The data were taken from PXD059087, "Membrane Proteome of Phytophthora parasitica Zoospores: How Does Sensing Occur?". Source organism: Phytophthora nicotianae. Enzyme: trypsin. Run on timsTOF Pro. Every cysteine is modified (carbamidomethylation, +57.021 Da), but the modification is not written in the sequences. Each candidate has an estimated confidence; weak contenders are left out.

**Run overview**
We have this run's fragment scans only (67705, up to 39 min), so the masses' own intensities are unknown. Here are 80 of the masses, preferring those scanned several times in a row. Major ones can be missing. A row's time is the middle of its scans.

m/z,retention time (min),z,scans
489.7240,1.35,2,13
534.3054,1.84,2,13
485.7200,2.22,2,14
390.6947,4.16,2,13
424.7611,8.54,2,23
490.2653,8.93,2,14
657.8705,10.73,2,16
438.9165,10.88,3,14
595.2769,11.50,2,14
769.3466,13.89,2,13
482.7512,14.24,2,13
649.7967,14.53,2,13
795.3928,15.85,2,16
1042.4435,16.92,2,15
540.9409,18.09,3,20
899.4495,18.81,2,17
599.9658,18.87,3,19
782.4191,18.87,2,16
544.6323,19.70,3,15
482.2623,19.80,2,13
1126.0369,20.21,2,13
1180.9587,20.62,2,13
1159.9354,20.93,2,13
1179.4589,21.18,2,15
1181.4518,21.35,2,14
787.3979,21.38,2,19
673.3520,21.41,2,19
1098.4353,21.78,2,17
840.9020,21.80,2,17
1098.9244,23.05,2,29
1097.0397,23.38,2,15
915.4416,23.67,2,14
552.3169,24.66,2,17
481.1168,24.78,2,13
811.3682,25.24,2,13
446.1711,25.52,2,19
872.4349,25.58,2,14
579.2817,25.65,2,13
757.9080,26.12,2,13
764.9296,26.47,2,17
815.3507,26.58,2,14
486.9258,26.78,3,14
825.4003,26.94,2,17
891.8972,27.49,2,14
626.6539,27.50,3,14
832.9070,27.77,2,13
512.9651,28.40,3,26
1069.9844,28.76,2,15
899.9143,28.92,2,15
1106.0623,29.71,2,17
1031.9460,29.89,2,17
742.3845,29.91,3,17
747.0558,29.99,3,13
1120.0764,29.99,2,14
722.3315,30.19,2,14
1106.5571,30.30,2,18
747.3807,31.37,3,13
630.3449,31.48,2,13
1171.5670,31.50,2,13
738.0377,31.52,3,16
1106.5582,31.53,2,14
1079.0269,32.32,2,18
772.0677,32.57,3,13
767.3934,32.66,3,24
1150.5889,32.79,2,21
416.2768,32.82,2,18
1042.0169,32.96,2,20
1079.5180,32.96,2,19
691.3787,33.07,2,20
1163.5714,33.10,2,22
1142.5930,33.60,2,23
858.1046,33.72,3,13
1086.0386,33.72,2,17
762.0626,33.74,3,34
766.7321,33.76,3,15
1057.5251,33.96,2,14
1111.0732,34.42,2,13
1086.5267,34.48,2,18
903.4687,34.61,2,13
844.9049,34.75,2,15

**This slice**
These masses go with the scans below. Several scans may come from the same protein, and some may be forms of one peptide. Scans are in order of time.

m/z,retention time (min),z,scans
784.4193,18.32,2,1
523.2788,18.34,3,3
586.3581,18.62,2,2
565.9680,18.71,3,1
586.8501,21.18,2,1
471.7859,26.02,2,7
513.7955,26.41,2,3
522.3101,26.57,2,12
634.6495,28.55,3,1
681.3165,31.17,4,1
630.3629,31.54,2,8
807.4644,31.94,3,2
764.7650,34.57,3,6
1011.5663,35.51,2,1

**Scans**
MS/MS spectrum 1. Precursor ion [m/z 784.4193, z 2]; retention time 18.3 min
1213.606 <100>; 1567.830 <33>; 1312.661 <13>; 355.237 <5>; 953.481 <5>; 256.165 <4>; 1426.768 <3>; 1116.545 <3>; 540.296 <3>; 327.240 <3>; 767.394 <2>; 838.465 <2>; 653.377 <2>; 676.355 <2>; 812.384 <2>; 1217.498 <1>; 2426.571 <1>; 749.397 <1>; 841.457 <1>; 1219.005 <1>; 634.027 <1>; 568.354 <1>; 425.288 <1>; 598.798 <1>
Candidate sequences:
- AALVPYDANIHNAAK (very strong)
What each peak is:
y11: 1213.606
precursor: 1567.830
y12: 1312.661
b4: 355.237
y9: 953.481
b3: 256.165
y10: 1116.545
y5: 540.296
a4: 327.240
y8: 838.465
y6: 653.377
y11-NH3++: 598.798

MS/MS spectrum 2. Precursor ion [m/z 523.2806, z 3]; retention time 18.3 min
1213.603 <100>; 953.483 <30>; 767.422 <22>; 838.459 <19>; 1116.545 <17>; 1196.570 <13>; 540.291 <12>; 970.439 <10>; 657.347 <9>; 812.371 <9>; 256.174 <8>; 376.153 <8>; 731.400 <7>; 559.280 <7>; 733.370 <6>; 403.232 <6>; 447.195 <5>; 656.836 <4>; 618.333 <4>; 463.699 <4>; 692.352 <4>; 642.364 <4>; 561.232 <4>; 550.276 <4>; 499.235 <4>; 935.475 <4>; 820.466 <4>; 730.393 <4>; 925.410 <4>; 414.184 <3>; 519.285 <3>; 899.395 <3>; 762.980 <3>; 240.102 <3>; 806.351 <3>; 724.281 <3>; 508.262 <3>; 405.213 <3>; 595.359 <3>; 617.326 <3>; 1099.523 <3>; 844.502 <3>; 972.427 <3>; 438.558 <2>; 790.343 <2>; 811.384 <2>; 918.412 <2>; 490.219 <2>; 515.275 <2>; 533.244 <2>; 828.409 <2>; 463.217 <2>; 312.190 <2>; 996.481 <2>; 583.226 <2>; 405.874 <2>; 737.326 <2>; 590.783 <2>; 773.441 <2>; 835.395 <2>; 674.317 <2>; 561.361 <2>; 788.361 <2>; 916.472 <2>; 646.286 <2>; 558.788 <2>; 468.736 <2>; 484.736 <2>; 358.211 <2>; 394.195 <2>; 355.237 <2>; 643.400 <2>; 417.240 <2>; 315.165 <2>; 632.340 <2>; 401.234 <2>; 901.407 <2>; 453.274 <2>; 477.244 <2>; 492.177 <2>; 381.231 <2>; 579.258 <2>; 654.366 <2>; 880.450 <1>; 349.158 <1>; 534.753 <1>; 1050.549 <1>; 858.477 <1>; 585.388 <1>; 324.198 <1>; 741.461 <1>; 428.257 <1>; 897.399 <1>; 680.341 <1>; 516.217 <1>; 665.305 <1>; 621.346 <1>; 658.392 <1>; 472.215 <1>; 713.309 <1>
The same neutral mass as scan 1, at another charge and at about the same time. The peaks in common include scan 1's b4, y5, y8, y9, y10 and y11.
Candidate sequences:
- AALVPYDANIHNAAK (very strong)
What each peak is:
y11: 1213.603
y9: 953.483
y7: 767.422
y8: 838.459
y10: 1116.545
y11-NH3: 1196.570
y5: 540.291
int(PYD): 376.153
y4: 403.232
y12++: 656.836
int(PYDAN): 561.232
y9-H2O: 935.475
y10-NH3: 1099.523
int(PYDANI): 674.317
y9-NH3++: 468.736
b4: 355.237
y9++: 477.244

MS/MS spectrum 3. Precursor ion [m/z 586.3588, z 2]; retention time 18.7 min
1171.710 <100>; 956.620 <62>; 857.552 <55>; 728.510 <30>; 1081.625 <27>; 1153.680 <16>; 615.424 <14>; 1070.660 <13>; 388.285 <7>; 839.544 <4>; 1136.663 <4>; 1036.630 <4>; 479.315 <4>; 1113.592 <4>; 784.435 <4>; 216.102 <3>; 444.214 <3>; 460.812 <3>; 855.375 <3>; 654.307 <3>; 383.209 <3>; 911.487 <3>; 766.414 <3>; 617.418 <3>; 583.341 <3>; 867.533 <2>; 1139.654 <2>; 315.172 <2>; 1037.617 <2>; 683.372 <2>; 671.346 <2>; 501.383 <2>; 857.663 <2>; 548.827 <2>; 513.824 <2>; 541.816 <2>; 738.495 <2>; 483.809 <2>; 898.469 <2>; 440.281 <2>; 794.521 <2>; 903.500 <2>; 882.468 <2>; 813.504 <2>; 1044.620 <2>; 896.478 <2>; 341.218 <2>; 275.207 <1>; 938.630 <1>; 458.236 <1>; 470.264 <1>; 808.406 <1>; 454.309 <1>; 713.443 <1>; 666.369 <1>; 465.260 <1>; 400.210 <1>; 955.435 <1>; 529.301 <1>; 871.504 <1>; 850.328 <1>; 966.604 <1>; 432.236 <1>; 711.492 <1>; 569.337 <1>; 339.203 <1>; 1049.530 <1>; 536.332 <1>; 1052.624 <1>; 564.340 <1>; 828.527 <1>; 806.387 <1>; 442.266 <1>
Candidate sequences:
- TNVEINILKK (very strong)
What each peak is:
precursor: 1171.710
y8: 956.620
y7: 857.552
y6: 728.510
y5: 615.424
y9: 1070.660
y3: 388.285
y7-H2O: 839.544
b7: 784.435
b2: 216.102
b4: 444.214
b6-NH3: 654.307
b7-H2O: 766.414
b3: 315.172
b6: 671.346
y4: 501.383
y2: 275.207
y8-H2O: 938.630
int(EINI): 470.264
int(INIL): 454.309
y6-NH3: 711.492

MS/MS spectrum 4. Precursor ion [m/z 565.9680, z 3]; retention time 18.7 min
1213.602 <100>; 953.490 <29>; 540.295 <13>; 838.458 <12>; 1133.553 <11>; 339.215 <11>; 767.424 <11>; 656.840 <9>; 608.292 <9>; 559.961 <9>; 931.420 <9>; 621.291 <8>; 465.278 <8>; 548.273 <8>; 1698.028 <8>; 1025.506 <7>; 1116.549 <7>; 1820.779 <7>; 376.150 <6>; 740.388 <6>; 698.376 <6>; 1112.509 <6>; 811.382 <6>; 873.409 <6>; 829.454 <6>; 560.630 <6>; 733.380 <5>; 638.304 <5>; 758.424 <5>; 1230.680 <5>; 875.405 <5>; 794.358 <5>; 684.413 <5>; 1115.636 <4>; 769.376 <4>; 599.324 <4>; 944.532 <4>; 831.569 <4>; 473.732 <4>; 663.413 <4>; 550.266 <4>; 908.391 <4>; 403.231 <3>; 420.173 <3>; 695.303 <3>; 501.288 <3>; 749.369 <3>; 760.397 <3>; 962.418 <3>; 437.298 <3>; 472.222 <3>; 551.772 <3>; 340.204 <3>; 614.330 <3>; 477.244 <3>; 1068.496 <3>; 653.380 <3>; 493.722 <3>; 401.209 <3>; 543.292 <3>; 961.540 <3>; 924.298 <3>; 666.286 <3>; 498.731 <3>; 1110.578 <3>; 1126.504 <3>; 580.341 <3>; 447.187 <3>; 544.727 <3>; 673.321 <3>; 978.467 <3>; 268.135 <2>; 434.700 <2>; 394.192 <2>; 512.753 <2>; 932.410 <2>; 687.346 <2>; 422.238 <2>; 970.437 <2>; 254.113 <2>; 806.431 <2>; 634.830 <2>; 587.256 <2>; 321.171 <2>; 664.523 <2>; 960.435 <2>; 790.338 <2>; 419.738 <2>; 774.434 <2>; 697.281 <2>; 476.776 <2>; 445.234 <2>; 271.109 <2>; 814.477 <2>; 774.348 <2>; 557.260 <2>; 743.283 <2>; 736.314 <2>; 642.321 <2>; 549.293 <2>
Compared with scan 1, this peptide measures about 128.06 Da heavier. The peaks in common include that scan's y5, y6, y8, y9, y10 and y11.
Candidate sequences:
- QAALVPYDANIHNAAK (very strong)
What each peak is:
y11: 1213.602
y9: 953.490
y5: 540.295
y8: 838.458
y7: 767.424
y12++: 656.840
precursor-H2O+++: 559.961
b5-H2O: 465.278
b10-H2O: 1025.506
y10: 1116.549
int(PYD): 376.150
y14-NH3++: 740.388
y10-NH3++: 550.266
y4: 403.231
y9++: 477.244
y6: 653.380
b6: 580.341
int(PYDA): 447.187
b3-NH3: 254.113
y8++: 419.738

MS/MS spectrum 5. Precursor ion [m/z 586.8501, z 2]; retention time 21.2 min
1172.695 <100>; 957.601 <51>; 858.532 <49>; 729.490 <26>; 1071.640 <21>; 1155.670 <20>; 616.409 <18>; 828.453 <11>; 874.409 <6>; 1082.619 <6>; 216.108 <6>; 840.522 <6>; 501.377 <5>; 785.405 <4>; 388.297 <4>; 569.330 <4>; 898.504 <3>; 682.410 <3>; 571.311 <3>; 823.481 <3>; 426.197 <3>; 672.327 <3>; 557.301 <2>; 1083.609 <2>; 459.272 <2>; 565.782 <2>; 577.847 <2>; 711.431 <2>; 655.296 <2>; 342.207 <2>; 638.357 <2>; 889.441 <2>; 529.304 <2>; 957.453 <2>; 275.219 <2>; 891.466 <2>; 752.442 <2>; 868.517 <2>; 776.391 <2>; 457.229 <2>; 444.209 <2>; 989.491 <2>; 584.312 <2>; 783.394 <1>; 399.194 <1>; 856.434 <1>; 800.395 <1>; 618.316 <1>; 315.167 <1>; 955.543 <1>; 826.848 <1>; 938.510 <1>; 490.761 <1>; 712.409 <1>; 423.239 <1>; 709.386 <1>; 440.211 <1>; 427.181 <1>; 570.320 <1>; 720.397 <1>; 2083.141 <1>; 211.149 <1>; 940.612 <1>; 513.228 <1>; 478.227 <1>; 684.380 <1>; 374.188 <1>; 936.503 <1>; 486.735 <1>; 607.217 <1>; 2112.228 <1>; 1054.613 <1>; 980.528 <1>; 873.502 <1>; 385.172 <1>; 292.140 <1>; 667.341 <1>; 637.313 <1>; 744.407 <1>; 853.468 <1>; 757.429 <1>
Against scan 3, this peptide measures about 0.98 Da heavier. The peaks in common include that scan's b3, b4 and y4. Moved by the same mass: that scan's b6 to 672.327, b7 to 785.405, y5 to 616.409, y6 to 729.490, y7 to 858.532.
Candidate sequences:
- TNVEIN(+0.98)ILKK (very strong)
What each peak is:
precursor: 1172.695
y8: 957.601
y7: 858.532
y6: 729.490
y9: 1071.640
y5: 616.409
y7-H2O: 840.522
y4: 501.377
b7: 785.405
y3: 388.297
b8: 898.504
b4-H2O: 426.197
b6: 672.327
b5: 557.301
precursor-H2O++: 577.847
b6-NH3: 655.296
int(VEIN(+0.98)): 457.229
b4: 444.209
b3: 315.167
b4-NH3: 427.181
y9-NH3: 1054.613

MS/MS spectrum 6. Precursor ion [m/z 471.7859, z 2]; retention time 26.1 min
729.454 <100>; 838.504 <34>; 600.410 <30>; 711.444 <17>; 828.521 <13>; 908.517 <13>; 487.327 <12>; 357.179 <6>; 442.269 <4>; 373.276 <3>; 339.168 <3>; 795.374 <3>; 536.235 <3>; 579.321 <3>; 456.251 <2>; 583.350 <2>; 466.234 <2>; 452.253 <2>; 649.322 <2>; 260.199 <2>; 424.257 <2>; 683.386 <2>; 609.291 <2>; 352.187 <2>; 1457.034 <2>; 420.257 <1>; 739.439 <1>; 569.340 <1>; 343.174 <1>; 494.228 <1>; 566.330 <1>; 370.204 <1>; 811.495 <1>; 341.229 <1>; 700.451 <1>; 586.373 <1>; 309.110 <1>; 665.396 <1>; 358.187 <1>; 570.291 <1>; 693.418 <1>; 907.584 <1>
Candidate sequences:
- NVEINILK (very strong)
What each peak is:
y6: 729.454
y5: 600.410
y6-H2O: 711.444
y7: 828.521
y4: 487.327
int(EIN): 357.179
int(EIN-H2O): 339.168
b4: 456.251
y2: 260.199
y7-NH3: 811.495
b5: 570.291

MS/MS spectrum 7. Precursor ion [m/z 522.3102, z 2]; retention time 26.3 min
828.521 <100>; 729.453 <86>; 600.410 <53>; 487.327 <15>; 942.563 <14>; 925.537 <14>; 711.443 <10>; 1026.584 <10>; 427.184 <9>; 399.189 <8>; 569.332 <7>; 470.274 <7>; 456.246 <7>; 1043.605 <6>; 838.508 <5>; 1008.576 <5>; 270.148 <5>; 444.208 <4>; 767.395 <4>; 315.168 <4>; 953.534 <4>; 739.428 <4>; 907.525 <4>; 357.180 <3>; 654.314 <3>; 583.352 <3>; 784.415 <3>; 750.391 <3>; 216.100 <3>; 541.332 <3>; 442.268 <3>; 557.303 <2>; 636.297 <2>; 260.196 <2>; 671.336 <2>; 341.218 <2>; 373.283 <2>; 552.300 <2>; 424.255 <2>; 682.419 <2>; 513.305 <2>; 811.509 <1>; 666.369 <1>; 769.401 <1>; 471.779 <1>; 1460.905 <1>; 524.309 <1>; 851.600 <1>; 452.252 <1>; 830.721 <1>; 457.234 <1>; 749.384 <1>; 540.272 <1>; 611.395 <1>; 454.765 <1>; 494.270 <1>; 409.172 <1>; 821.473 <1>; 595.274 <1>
Compared with scan 6, this peptide measures about 101.05 Da heavier. Shared peaks include that scan's y2, y4, y5, y6 and y7. Shifted by that mass: that scan's b4 to 557.303 (b5 here), b5 to 671.336 (b6 here).
Candidate sequences:
- TNVEINILK (very strong)
What each peak is:
y7: 828.521
y6: 729.453
y5: 600.410
y4: 487.327
y8: 942.563
y8-NH3: 925.537
y6-H2O: 711.443
b4-NH3: 427.184
int(NVEI): 456.246
b4: 444.208
b7-NH3: 767.395
b3: 315.168
int(EIN): 357.180
b6-NH3: 654.314
b7: 784.415
b2: 216.100
b5: 557.303
y2: 260.196
b6: 671.336
int(INI): 341.218
y3: 373.283
precursor-H2O++: 513.305
y8++: 471.779
b5-NH3: 540.272

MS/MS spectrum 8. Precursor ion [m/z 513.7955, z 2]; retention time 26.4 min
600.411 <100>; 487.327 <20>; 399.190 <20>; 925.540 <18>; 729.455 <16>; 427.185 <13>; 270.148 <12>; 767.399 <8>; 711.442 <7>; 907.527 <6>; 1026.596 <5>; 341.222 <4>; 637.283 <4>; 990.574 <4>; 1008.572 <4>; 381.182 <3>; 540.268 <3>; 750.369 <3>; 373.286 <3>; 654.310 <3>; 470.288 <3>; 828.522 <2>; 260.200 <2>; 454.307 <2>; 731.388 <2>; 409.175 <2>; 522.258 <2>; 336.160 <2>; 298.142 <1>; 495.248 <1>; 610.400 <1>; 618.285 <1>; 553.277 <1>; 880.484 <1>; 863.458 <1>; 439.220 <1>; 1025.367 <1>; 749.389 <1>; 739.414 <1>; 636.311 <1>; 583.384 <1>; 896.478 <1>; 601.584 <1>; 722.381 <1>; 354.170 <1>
Relative to scan 7, this peptide measures about 17.03 Da lighter. Shared peaks include scan 7's y2, y3, y4, y5, y6 and y7. Moved by the same mass: that scan's b3 to 298.142, b4 to 427.185, b5 to 540.268, b6 to 654.310, b7 to 767.399.
Candidate sequences:
- TN(-17.03)VEINILK (moderate)
What each peak is:
y5: 600.411
y4: 487.327
a4: 399.190
y8: 925.540
y6: 729.455
b4: 427.185
a3: 270.148
b7: 767.399
y6-H2O: 711.442
y8-H2O: 907.527
precursor: 1026.596
int(INI): 341.222
b6-NH3: 637.283
b5: 540.268
b7-NH3: 750.369
y3: 373.286
b6: 654.310
y7: 828.522
y2: 260.200
int(INIL): 454.307
b4-H2O: 409.175
b5-H2O: 522.258
b3: 298.142
b8: 880.484
b8-NH3: 863.458
int(N(-17.03)VEI): 439.220
b7-H2O: 749.389
y5-NH3: 583.384

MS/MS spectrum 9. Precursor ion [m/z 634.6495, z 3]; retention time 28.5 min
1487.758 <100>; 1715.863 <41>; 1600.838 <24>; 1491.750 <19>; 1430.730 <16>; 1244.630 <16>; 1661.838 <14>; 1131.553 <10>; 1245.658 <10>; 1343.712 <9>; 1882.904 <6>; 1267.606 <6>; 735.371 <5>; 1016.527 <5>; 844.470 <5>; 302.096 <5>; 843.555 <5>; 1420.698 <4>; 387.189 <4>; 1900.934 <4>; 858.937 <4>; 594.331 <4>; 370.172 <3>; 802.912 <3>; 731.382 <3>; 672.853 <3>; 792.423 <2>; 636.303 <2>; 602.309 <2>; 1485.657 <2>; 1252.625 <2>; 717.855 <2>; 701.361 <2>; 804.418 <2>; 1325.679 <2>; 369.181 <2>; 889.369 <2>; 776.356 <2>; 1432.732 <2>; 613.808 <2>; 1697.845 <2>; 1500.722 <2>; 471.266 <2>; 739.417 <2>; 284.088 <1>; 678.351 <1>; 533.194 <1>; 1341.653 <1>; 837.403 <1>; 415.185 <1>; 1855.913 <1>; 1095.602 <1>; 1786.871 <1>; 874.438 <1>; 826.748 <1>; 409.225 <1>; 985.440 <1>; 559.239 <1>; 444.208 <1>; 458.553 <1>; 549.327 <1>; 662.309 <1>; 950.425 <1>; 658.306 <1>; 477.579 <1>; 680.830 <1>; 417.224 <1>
Candidate sequences:
- GEDLGSVLDGDLHGDFKK (very strong)
What each peak is:
y14: 1487.758
y16: 1715.863
y15: 1600.838
y13: 1430.730
y11: 1244.630
y10: 1131.553
y12: 1343.712
y14-H2O++: 735.371
y9: 1016.527
y7: 844.470
b3: 302.096
a4: 387.189
y5: 594.331
y6: 731.382
y12-H2O: 1325.679
y11-H2O++: 613.808
y16-H2O: 1697.845
b3-H2O: 284.088
b4: 415.185
b6: 559.239
b7: 658.306

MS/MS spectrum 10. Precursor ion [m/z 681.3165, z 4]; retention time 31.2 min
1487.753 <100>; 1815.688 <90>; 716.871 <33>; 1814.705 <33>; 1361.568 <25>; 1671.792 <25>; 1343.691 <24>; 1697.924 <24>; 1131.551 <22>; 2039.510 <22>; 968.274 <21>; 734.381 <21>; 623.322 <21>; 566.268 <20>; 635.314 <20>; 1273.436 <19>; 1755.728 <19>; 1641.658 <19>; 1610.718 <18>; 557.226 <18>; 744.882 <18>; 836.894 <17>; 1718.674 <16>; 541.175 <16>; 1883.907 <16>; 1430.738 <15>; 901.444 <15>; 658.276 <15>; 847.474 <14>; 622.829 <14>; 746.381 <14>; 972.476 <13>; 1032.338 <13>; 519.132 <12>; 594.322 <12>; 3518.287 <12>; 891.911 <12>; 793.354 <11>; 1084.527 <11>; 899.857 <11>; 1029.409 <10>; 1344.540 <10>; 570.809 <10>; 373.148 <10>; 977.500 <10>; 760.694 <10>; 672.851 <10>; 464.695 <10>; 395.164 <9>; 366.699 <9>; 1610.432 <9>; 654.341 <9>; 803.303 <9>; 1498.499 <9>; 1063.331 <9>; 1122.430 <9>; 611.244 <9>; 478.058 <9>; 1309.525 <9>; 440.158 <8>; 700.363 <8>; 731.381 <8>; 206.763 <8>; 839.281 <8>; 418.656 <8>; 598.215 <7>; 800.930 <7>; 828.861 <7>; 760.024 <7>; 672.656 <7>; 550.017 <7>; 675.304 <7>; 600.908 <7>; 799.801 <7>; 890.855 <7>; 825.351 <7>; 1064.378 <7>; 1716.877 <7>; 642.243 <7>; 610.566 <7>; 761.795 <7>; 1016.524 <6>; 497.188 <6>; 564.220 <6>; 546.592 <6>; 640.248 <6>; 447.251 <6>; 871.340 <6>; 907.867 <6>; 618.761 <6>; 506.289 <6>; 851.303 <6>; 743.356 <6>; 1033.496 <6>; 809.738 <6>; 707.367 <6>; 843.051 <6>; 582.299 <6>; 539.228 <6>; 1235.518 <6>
Relative to scan 9, this peptide measures about 820.31 Da heavier. Shared peaks include that scan's y5, y6, y9, y10, y12, y13 and y14. Shifted by that mass: scan 9's b3 to 1122.430 (b9 here), b4 to 1235.518 (b10 here).
Candidate sequences:
- TYYETYGEDLGSVLDGDLHGDFKK (strong)
What each peak is:
y14: 1487.753
b12-H2O: 1361.568
y12: 1343.691
y10: 1131.551
y10++: 566.268
b4: 557.226
y18-H2O: 1883.907
y13: 1430.738
b5: 658.276
y11++: 622.829
y5: 594.322
b9: 1122.430
y6: 731.381
y15++: 800.930
y9: 1016.524
y13-NH3++: 707.367
b10: 1235.518

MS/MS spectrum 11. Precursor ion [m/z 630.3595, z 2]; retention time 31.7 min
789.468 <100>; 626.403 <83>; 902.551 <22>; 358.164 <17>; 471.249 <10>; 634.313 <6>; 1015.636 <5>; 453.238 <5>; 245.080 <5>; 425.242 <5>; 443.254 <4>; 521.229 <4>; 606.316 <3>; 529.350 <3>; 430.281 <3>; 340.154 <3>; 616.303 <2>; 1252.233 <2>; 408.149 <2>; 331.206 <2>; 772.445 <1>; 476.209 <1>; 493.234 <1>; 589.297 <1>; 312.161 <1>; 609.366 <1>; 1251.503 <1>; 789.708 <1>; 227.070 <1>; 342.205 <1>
Candidate sequences:
- EDLIYPVVVGR (very strong)
What each peak is:
y7: 789.468
y6: 626.403
y8: 902.551
b3: 358.164
b4: 471.249
b5: 634.313
y9: 1015.636
b4-H2O: 453.238
b2: 245.080
a4: 443.254
a5: 606.316
y5: 529.350
y4: 430.281
b3-H2O: 340.154
b5-H2O: 616.303
y7-NH3: 772.445
b2-H2O: 227.070
int(DLI): 342.205

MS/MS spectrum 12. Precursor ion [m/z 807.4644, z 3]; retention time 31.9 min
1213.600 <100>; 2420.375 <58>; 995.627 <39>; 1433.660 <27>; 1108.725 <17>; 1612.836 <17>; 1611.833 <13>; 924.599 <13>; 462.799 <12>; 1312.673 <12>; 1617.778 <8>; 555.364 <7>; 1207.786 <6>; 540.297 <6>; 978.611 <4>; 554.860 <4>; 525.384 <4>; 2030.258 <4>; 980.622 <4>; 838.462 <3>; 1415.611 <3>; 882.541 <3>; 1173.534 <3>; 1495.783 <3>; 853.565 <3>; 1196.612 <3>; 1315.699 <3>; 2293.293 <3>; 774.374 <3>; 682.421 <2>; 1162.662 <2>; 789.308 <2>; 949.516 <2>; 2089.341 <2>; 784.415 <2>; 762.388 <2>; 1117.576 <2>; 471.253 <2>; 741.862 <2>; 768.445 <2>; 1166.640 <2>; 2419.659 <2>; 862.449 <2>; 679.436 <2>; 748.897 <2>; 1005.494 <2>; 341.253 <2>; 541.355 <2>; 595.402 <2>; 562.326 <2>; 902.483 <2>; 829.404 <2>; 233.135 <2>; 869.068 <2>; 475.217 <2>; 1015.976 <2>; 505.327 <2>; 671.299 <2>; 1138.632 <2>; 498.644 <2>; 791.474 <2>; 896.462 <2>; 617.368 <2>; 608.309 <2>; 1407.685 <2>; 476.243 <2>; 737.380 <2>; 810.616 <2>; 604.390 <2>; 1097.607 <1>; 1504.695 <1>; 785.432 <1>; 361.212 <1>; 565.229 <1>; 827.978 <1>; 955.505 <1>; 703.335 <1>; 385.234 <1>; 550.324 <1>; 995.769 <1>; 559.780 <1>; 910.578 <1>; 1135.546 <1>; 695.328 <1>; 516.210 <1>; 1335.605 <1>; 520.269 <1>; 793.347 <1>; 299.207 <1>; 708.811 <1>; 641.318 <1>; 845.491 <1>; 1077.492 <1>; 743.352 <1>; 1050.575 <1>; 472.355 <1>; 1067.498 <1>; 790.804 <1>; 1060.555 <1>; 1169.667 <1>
Against scan 4, the neutral mass is about 724.49 Da heavier. Shared peaks include scan 4's y5, y8 and y11.
Candidate sequences:
- KVILASLQAALVPYDANIHNAAK (strong)
What each peak is:
y11: 1213.600
precursor: 2420.375
b10: 995.627
b11: 1108.725
b9: 924.599
b9++: 462.799
y12: 1312.673
b12: 1207.786
y5: 540.297
b10-NH3: 978.611
b11++: 554.860
b5: 525.384
y8: 838.462
b8: 853.565
y15++: 784.415
y14++: 748.897
b3: 341.253
y17-NH3++: 896.462
b12++: 604.390

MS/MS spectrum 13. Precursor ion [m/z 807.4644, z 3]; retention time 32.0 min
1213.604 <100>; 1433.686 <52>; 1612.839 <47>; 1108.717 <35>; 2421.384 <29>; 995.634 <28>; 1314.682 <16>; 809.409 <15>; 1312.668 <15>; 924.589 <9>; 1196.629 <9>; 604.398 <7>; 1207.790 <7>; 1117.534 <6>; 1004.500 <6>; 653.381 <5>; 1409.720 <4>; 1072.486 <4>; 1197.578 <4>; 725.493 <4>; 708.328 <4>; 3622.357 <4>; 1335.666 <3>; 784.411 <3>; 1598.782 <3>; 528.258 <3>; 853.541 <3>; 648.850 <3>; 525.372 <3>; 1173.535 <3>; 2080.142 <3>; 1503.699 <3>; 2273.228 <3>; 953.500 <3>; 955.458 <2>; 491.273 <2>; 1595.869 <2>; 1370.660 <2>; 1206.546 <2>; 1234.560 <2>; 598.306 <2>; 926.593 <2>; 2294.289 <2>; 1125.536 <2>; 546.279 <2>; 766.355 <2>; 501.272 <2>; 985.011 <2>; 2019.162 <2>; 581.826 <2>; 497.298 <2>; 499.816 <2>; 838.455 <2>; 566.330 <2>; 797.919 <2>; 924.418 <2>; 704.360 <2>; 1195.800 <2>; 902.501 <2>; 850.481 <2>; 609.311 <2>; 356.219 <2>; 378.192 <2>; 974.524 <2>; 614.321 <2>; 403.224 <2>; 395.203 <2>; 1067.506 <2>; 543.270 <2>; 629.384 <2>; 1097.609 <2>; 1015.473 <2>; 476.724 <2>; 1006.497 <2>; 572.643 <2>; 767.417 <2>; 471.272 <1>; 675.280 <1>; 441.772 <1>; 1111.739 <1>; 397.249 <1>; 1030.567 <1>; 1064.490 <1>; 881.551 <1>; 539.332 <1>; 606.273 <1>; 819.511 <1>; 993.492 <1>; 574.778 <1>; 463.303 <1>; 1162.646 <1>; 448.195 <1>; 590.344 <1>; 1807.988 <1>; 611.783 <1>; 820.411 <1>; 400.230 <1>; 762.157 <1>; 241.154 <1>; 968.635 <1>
Same precursor as scan 12 and at about the same time. Recurring here: that scan's b10, b11, b12, b12++, y8, y11, y12 and y15++.
Candidate sequences:
- KVILASLQAALVPYDANIHNAAK (very strong)
What each peak is:
y11: 1213.604
b11: 1108.717
b10: 995.634
y12: 1312.668
b9: 924.589
b12++: 604.398
b12: 1207.790
y6: 653.381
b7: 725.493
y15++: 784.411
b8: 853.541
b5: 525.372
y20: 2080.142
y11-H2O++: 598.306
y8: 838.455
y13-H2O++: 704.360
y4: 403.224
y7: 767.417

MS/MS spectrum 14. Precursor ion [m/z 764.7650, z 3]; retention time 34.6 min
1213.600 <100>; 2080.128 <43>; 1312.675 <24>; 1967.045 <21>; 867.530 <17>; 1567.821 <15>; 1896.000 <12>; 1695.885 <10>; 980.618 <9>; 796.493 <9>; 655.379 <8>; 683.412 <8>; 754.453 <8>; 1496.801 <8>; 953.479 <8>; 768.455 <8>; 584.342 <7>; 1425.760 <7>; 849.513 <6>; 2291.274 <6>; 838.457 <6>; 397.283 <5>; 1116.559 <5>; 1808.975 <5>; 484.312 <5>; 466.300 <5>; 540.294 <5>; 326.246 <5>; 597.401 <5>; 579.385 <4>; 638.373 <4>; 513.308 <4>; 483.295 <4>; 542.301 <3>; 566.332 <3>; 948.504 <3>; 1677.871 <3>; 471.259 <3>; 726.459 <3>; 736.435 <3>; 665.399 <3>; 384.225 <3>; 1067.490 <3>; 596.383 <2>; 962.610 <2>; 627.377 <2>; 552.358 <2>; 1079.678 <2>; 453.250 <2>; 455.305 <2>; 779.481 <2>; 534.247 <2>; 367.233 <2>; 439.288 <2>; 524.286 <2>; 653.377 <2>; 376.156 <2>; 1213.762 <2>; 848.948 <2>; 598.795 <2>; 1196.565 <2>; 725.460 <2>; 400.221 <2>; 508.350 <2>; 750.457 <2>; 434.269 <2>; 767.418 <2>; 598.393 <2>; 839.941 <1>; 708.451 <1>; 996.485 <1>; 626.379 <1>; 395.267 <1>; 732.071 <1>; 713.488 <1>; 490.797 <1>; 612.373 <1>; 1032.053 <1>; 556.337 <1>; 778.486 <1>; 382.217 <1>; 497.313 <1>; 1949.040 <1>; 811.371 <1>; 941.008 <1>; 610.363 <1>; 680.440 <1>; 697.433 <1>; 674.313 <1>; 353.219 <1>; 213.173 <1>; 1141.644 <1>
Against scan 12, the neutral mass is about 128.10 Da lighter. The peaks in common include scan 12's y5, y8, y11 and y12. Moved by the same mass: scan 12's b5 to 397.283 (b4 here), b8 to 725.460 (b7 here), b9 to 796.493 (b8 here), b10 to 867.530 (b9 here), b11 to 980.618 (b10 here).
Candidate sequences:
- VILASLQAALVPYDANIHNAAK (very strong)
What each peak is:
y11: 1213.600
y20: 2080.128
y12: 1312.675
y19: 1967.045
b9: 867.530
y15: 1567.821
y18: 1896.000
y16: 1695.885
b10: 980.618
b8: 796.493
y14: 1496.801
y9: 953.479
y13: 1425.760
b9-H2O: 849.513
y8: 838.457
b4: 397.283
y10: 1116.559
y17: 1808.975
b5: 484.312
b5-H2O: 466.300
y5: 540.294
b3: 326.246
b6: 597.401
b6-H2O: 579.385
y18++: 948.504
y16-H2O: 1677.871
int(LQAA): 384.225
b10-H2O: 962.610
b11: 1079.678
b8-NH3: 779.481
y6: 653.377
y11-NH3++: 598.795
y11-NH3: 1196.565
b7: 725.460
int(ASLQ): 400.221
y7: 767.418
y16-NH3++: 839.941
y20-NH3++: 1032.053
b8-H2O: 778.486
y19-H2O: 1949.040
int(PYDANI): 674.313

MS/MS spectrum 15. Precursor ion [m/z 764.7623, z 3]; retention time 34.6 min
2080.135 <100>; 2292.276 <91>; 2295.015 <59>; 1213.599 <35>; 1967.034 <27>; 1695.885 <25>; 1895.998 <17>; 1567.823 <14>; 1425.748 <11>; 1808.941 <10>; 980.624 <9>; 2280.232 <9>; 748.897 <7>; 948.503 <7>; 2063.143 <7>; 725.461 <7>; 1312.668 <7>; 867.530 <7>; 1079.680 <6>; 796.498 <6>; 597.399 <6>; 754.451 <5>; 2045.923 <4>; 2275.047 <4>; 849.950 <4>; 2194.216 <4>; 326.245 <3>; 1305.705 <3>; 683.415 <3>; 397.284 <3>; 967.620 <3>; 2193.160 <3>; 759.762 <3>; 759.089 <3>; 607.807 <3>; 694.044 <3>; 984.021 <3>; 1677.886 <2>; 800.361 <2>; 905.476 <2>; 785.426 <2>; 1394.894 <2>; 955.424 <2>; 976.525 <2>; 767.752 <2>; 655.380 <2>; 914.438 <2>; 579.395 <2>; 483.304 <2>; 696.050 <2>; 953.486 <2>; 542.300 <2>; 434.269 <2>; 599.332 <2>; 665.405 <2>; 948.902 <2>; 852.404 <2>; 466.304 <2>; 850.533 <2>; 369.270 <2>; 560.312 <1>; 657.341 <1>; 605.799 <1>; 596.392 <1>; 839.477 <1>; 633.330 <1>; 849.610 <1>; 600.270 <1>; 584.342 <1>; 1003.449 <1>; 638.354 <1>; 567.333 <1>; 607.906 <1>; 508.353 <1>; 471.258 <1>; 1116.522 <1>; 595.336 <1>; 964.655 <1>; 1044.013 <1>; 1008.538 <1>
The same precursor as scan 14 and at about the same time. Shared peaks include that scan's y13, y15, y16, y17, y18, y18++, y19 and y20.
Candidate sequences:
- VILASLQAALVPYDANIHNAAK (very strong)
What each peak is:
y20: 2080.135
precursor: 2292.276
y11: 1213.599
y19: 1967.034
y16: 1695.885
y18: 1895.998
y15: 1567.823
y13: 1425.748
y17: 1808.941
b10: 980.624
y14++: 748.897
y18++: 948.503
b7: 725.461
y12: 1312.668
b9: 867.530
b11: 1079.680
b8: 796.498
b6: 597.399
b3: 326.245
b4: 397.284
precursor-NH3+++: 759.089
y20+++: 694.044
y19++: 984.021
y16-H2O: 1677.886
b6-H2O: 579.395
y9: 953.486
b5-H2O: 466.304

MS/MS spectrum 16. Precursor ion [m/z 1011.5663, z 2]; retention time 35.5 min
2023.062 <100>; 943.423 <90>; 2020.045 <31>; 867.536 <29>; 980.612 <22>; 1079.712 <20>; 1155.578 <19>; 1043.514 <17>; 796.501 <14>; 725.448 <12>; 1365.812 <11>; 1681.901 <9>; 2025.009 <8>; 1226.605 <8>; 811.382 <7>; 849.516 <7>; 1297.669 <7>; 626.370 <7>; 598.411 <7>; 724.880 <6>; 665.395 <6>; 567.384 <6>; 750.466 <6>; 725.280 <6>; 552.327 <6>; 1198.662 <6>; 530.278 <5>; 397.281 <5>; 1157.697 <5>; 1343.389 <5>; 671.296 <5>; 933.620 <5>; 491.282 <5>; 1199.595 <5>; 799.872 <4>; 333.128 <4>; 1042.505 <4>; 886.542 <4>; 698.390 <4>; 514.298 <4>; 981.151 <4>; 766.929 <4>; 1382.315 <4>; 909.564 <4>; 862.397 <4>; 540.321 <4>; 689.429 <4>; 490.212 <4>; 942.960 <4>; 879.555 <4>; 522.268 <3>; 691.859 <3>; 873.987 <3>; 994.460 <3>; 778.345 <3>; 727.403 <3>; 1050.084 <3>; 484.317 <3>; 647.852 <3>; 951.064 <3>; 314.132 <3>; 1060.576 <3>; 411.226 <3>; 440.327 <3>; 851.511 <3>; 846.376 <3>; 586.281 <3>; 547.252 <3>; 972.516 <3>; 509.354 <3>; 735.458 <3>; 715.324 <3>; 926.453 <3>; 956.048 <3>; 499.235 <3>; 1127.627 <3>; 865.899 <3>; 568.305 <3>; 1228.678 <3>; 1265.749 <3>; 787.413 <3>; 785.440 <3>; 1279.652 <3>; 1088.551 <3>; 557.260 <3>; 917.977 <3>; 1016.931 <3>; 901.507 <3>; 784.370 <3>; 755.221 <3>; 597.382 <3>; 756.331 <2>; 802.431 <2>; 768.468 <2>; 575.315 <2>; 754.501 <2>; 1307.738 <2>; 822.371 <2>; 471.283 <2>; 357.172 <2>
Compared with scan 15, this peptide measures about 270.15 Da lighter. Recurring here: that scan's b4, b7, b8, b9 and b10. Shifted by that mass: that scan's y12 to 1042.505 (y9 here), y13 to 1155.578 (y10 here), y15 to 1297.669 (y12 here).
Candidate sequences:
- VILASLQAALVPYDANIHN (strong)
What each peak is:
y8: 943.423
b9: 867.536
b10: 980.612
y10: 1155.578
b8: 796.501
b7: 725.448
y11: 1226.605
b9-H2O: 849.516
y12: 1297.669
b4: 397.281
y9: 1042.505
b5: 484.317
y7: 846.376
y12-H2O: 1279.652

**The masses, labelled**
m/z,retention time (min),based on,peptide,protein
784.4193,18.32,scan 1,AALVPYDANIHNAAK,Annexin (Annexin) Family (A0A0W8DM90)
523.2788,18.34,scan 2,AALVPYDANIHNAAK,Annexin (Annexin) Family (A0A0W8DM90)
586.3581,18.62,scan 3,TNVEINILKK,Annexin (Annexin) Family (A0A0W8DM90)
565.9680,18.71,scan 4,QAALVPYDANIHNAAK,Annexin (Annexin) Family (A0A0W8DM90)
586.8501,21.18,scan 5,TNVEIN(+0.98)ILKK,Annexin (Annexin) Family (A0A0W8DM90)
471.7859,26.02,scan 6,NVEINILK,Annexin (Annexin) Family (A0A0W8DM90)
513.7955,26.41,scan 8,TN(-17.03)VEINILK (uncertain),"Annexin (Annexin) Family (A0A0W8DM90), if the peptide is right"
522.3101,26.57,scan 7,TNVEINILK,Annexin (Annexin) Family (A0A0W8DM90)
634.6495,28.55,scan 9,GEDLGSVLDGDLHGDFKK,Annexin (Annexin) Family (A0A0W8DM90)
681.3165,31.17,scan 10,TYYETYGEDLGSVLDGDLHGDFKK,Annexin (Annexin) Family (A0A0W8DM90)
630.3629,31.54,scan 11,EDLIYPVVVGR,Annexin (Annexin) Family (A0A0W8DM90)
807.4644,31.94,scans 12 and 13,KVILASLQAALVPYDANIHNAAK,Annexin (Annexin) Family (A0A0W8DM90)
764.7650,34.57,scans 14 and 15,VILASLQAALVPYDANIHNAAK,Annexin (Annexin) Family (A0A0W8DM90)
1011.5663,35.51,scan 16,VILASLQAALVPYDANIHN,Annexin (Annexin) Family (A0A0W8DM90)

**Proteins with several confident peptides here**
- Scans 1, 2, 3, 4, 5, 6, 7, 9, 10, 11, 12, 13, 14, 15 and 16: 11 peptides of Annexin (Annexin) Family (AM587_10006581, A0A0W8DM90). These scans cover residues 114-180 of its 328 residues. Scan 8 may belong here too.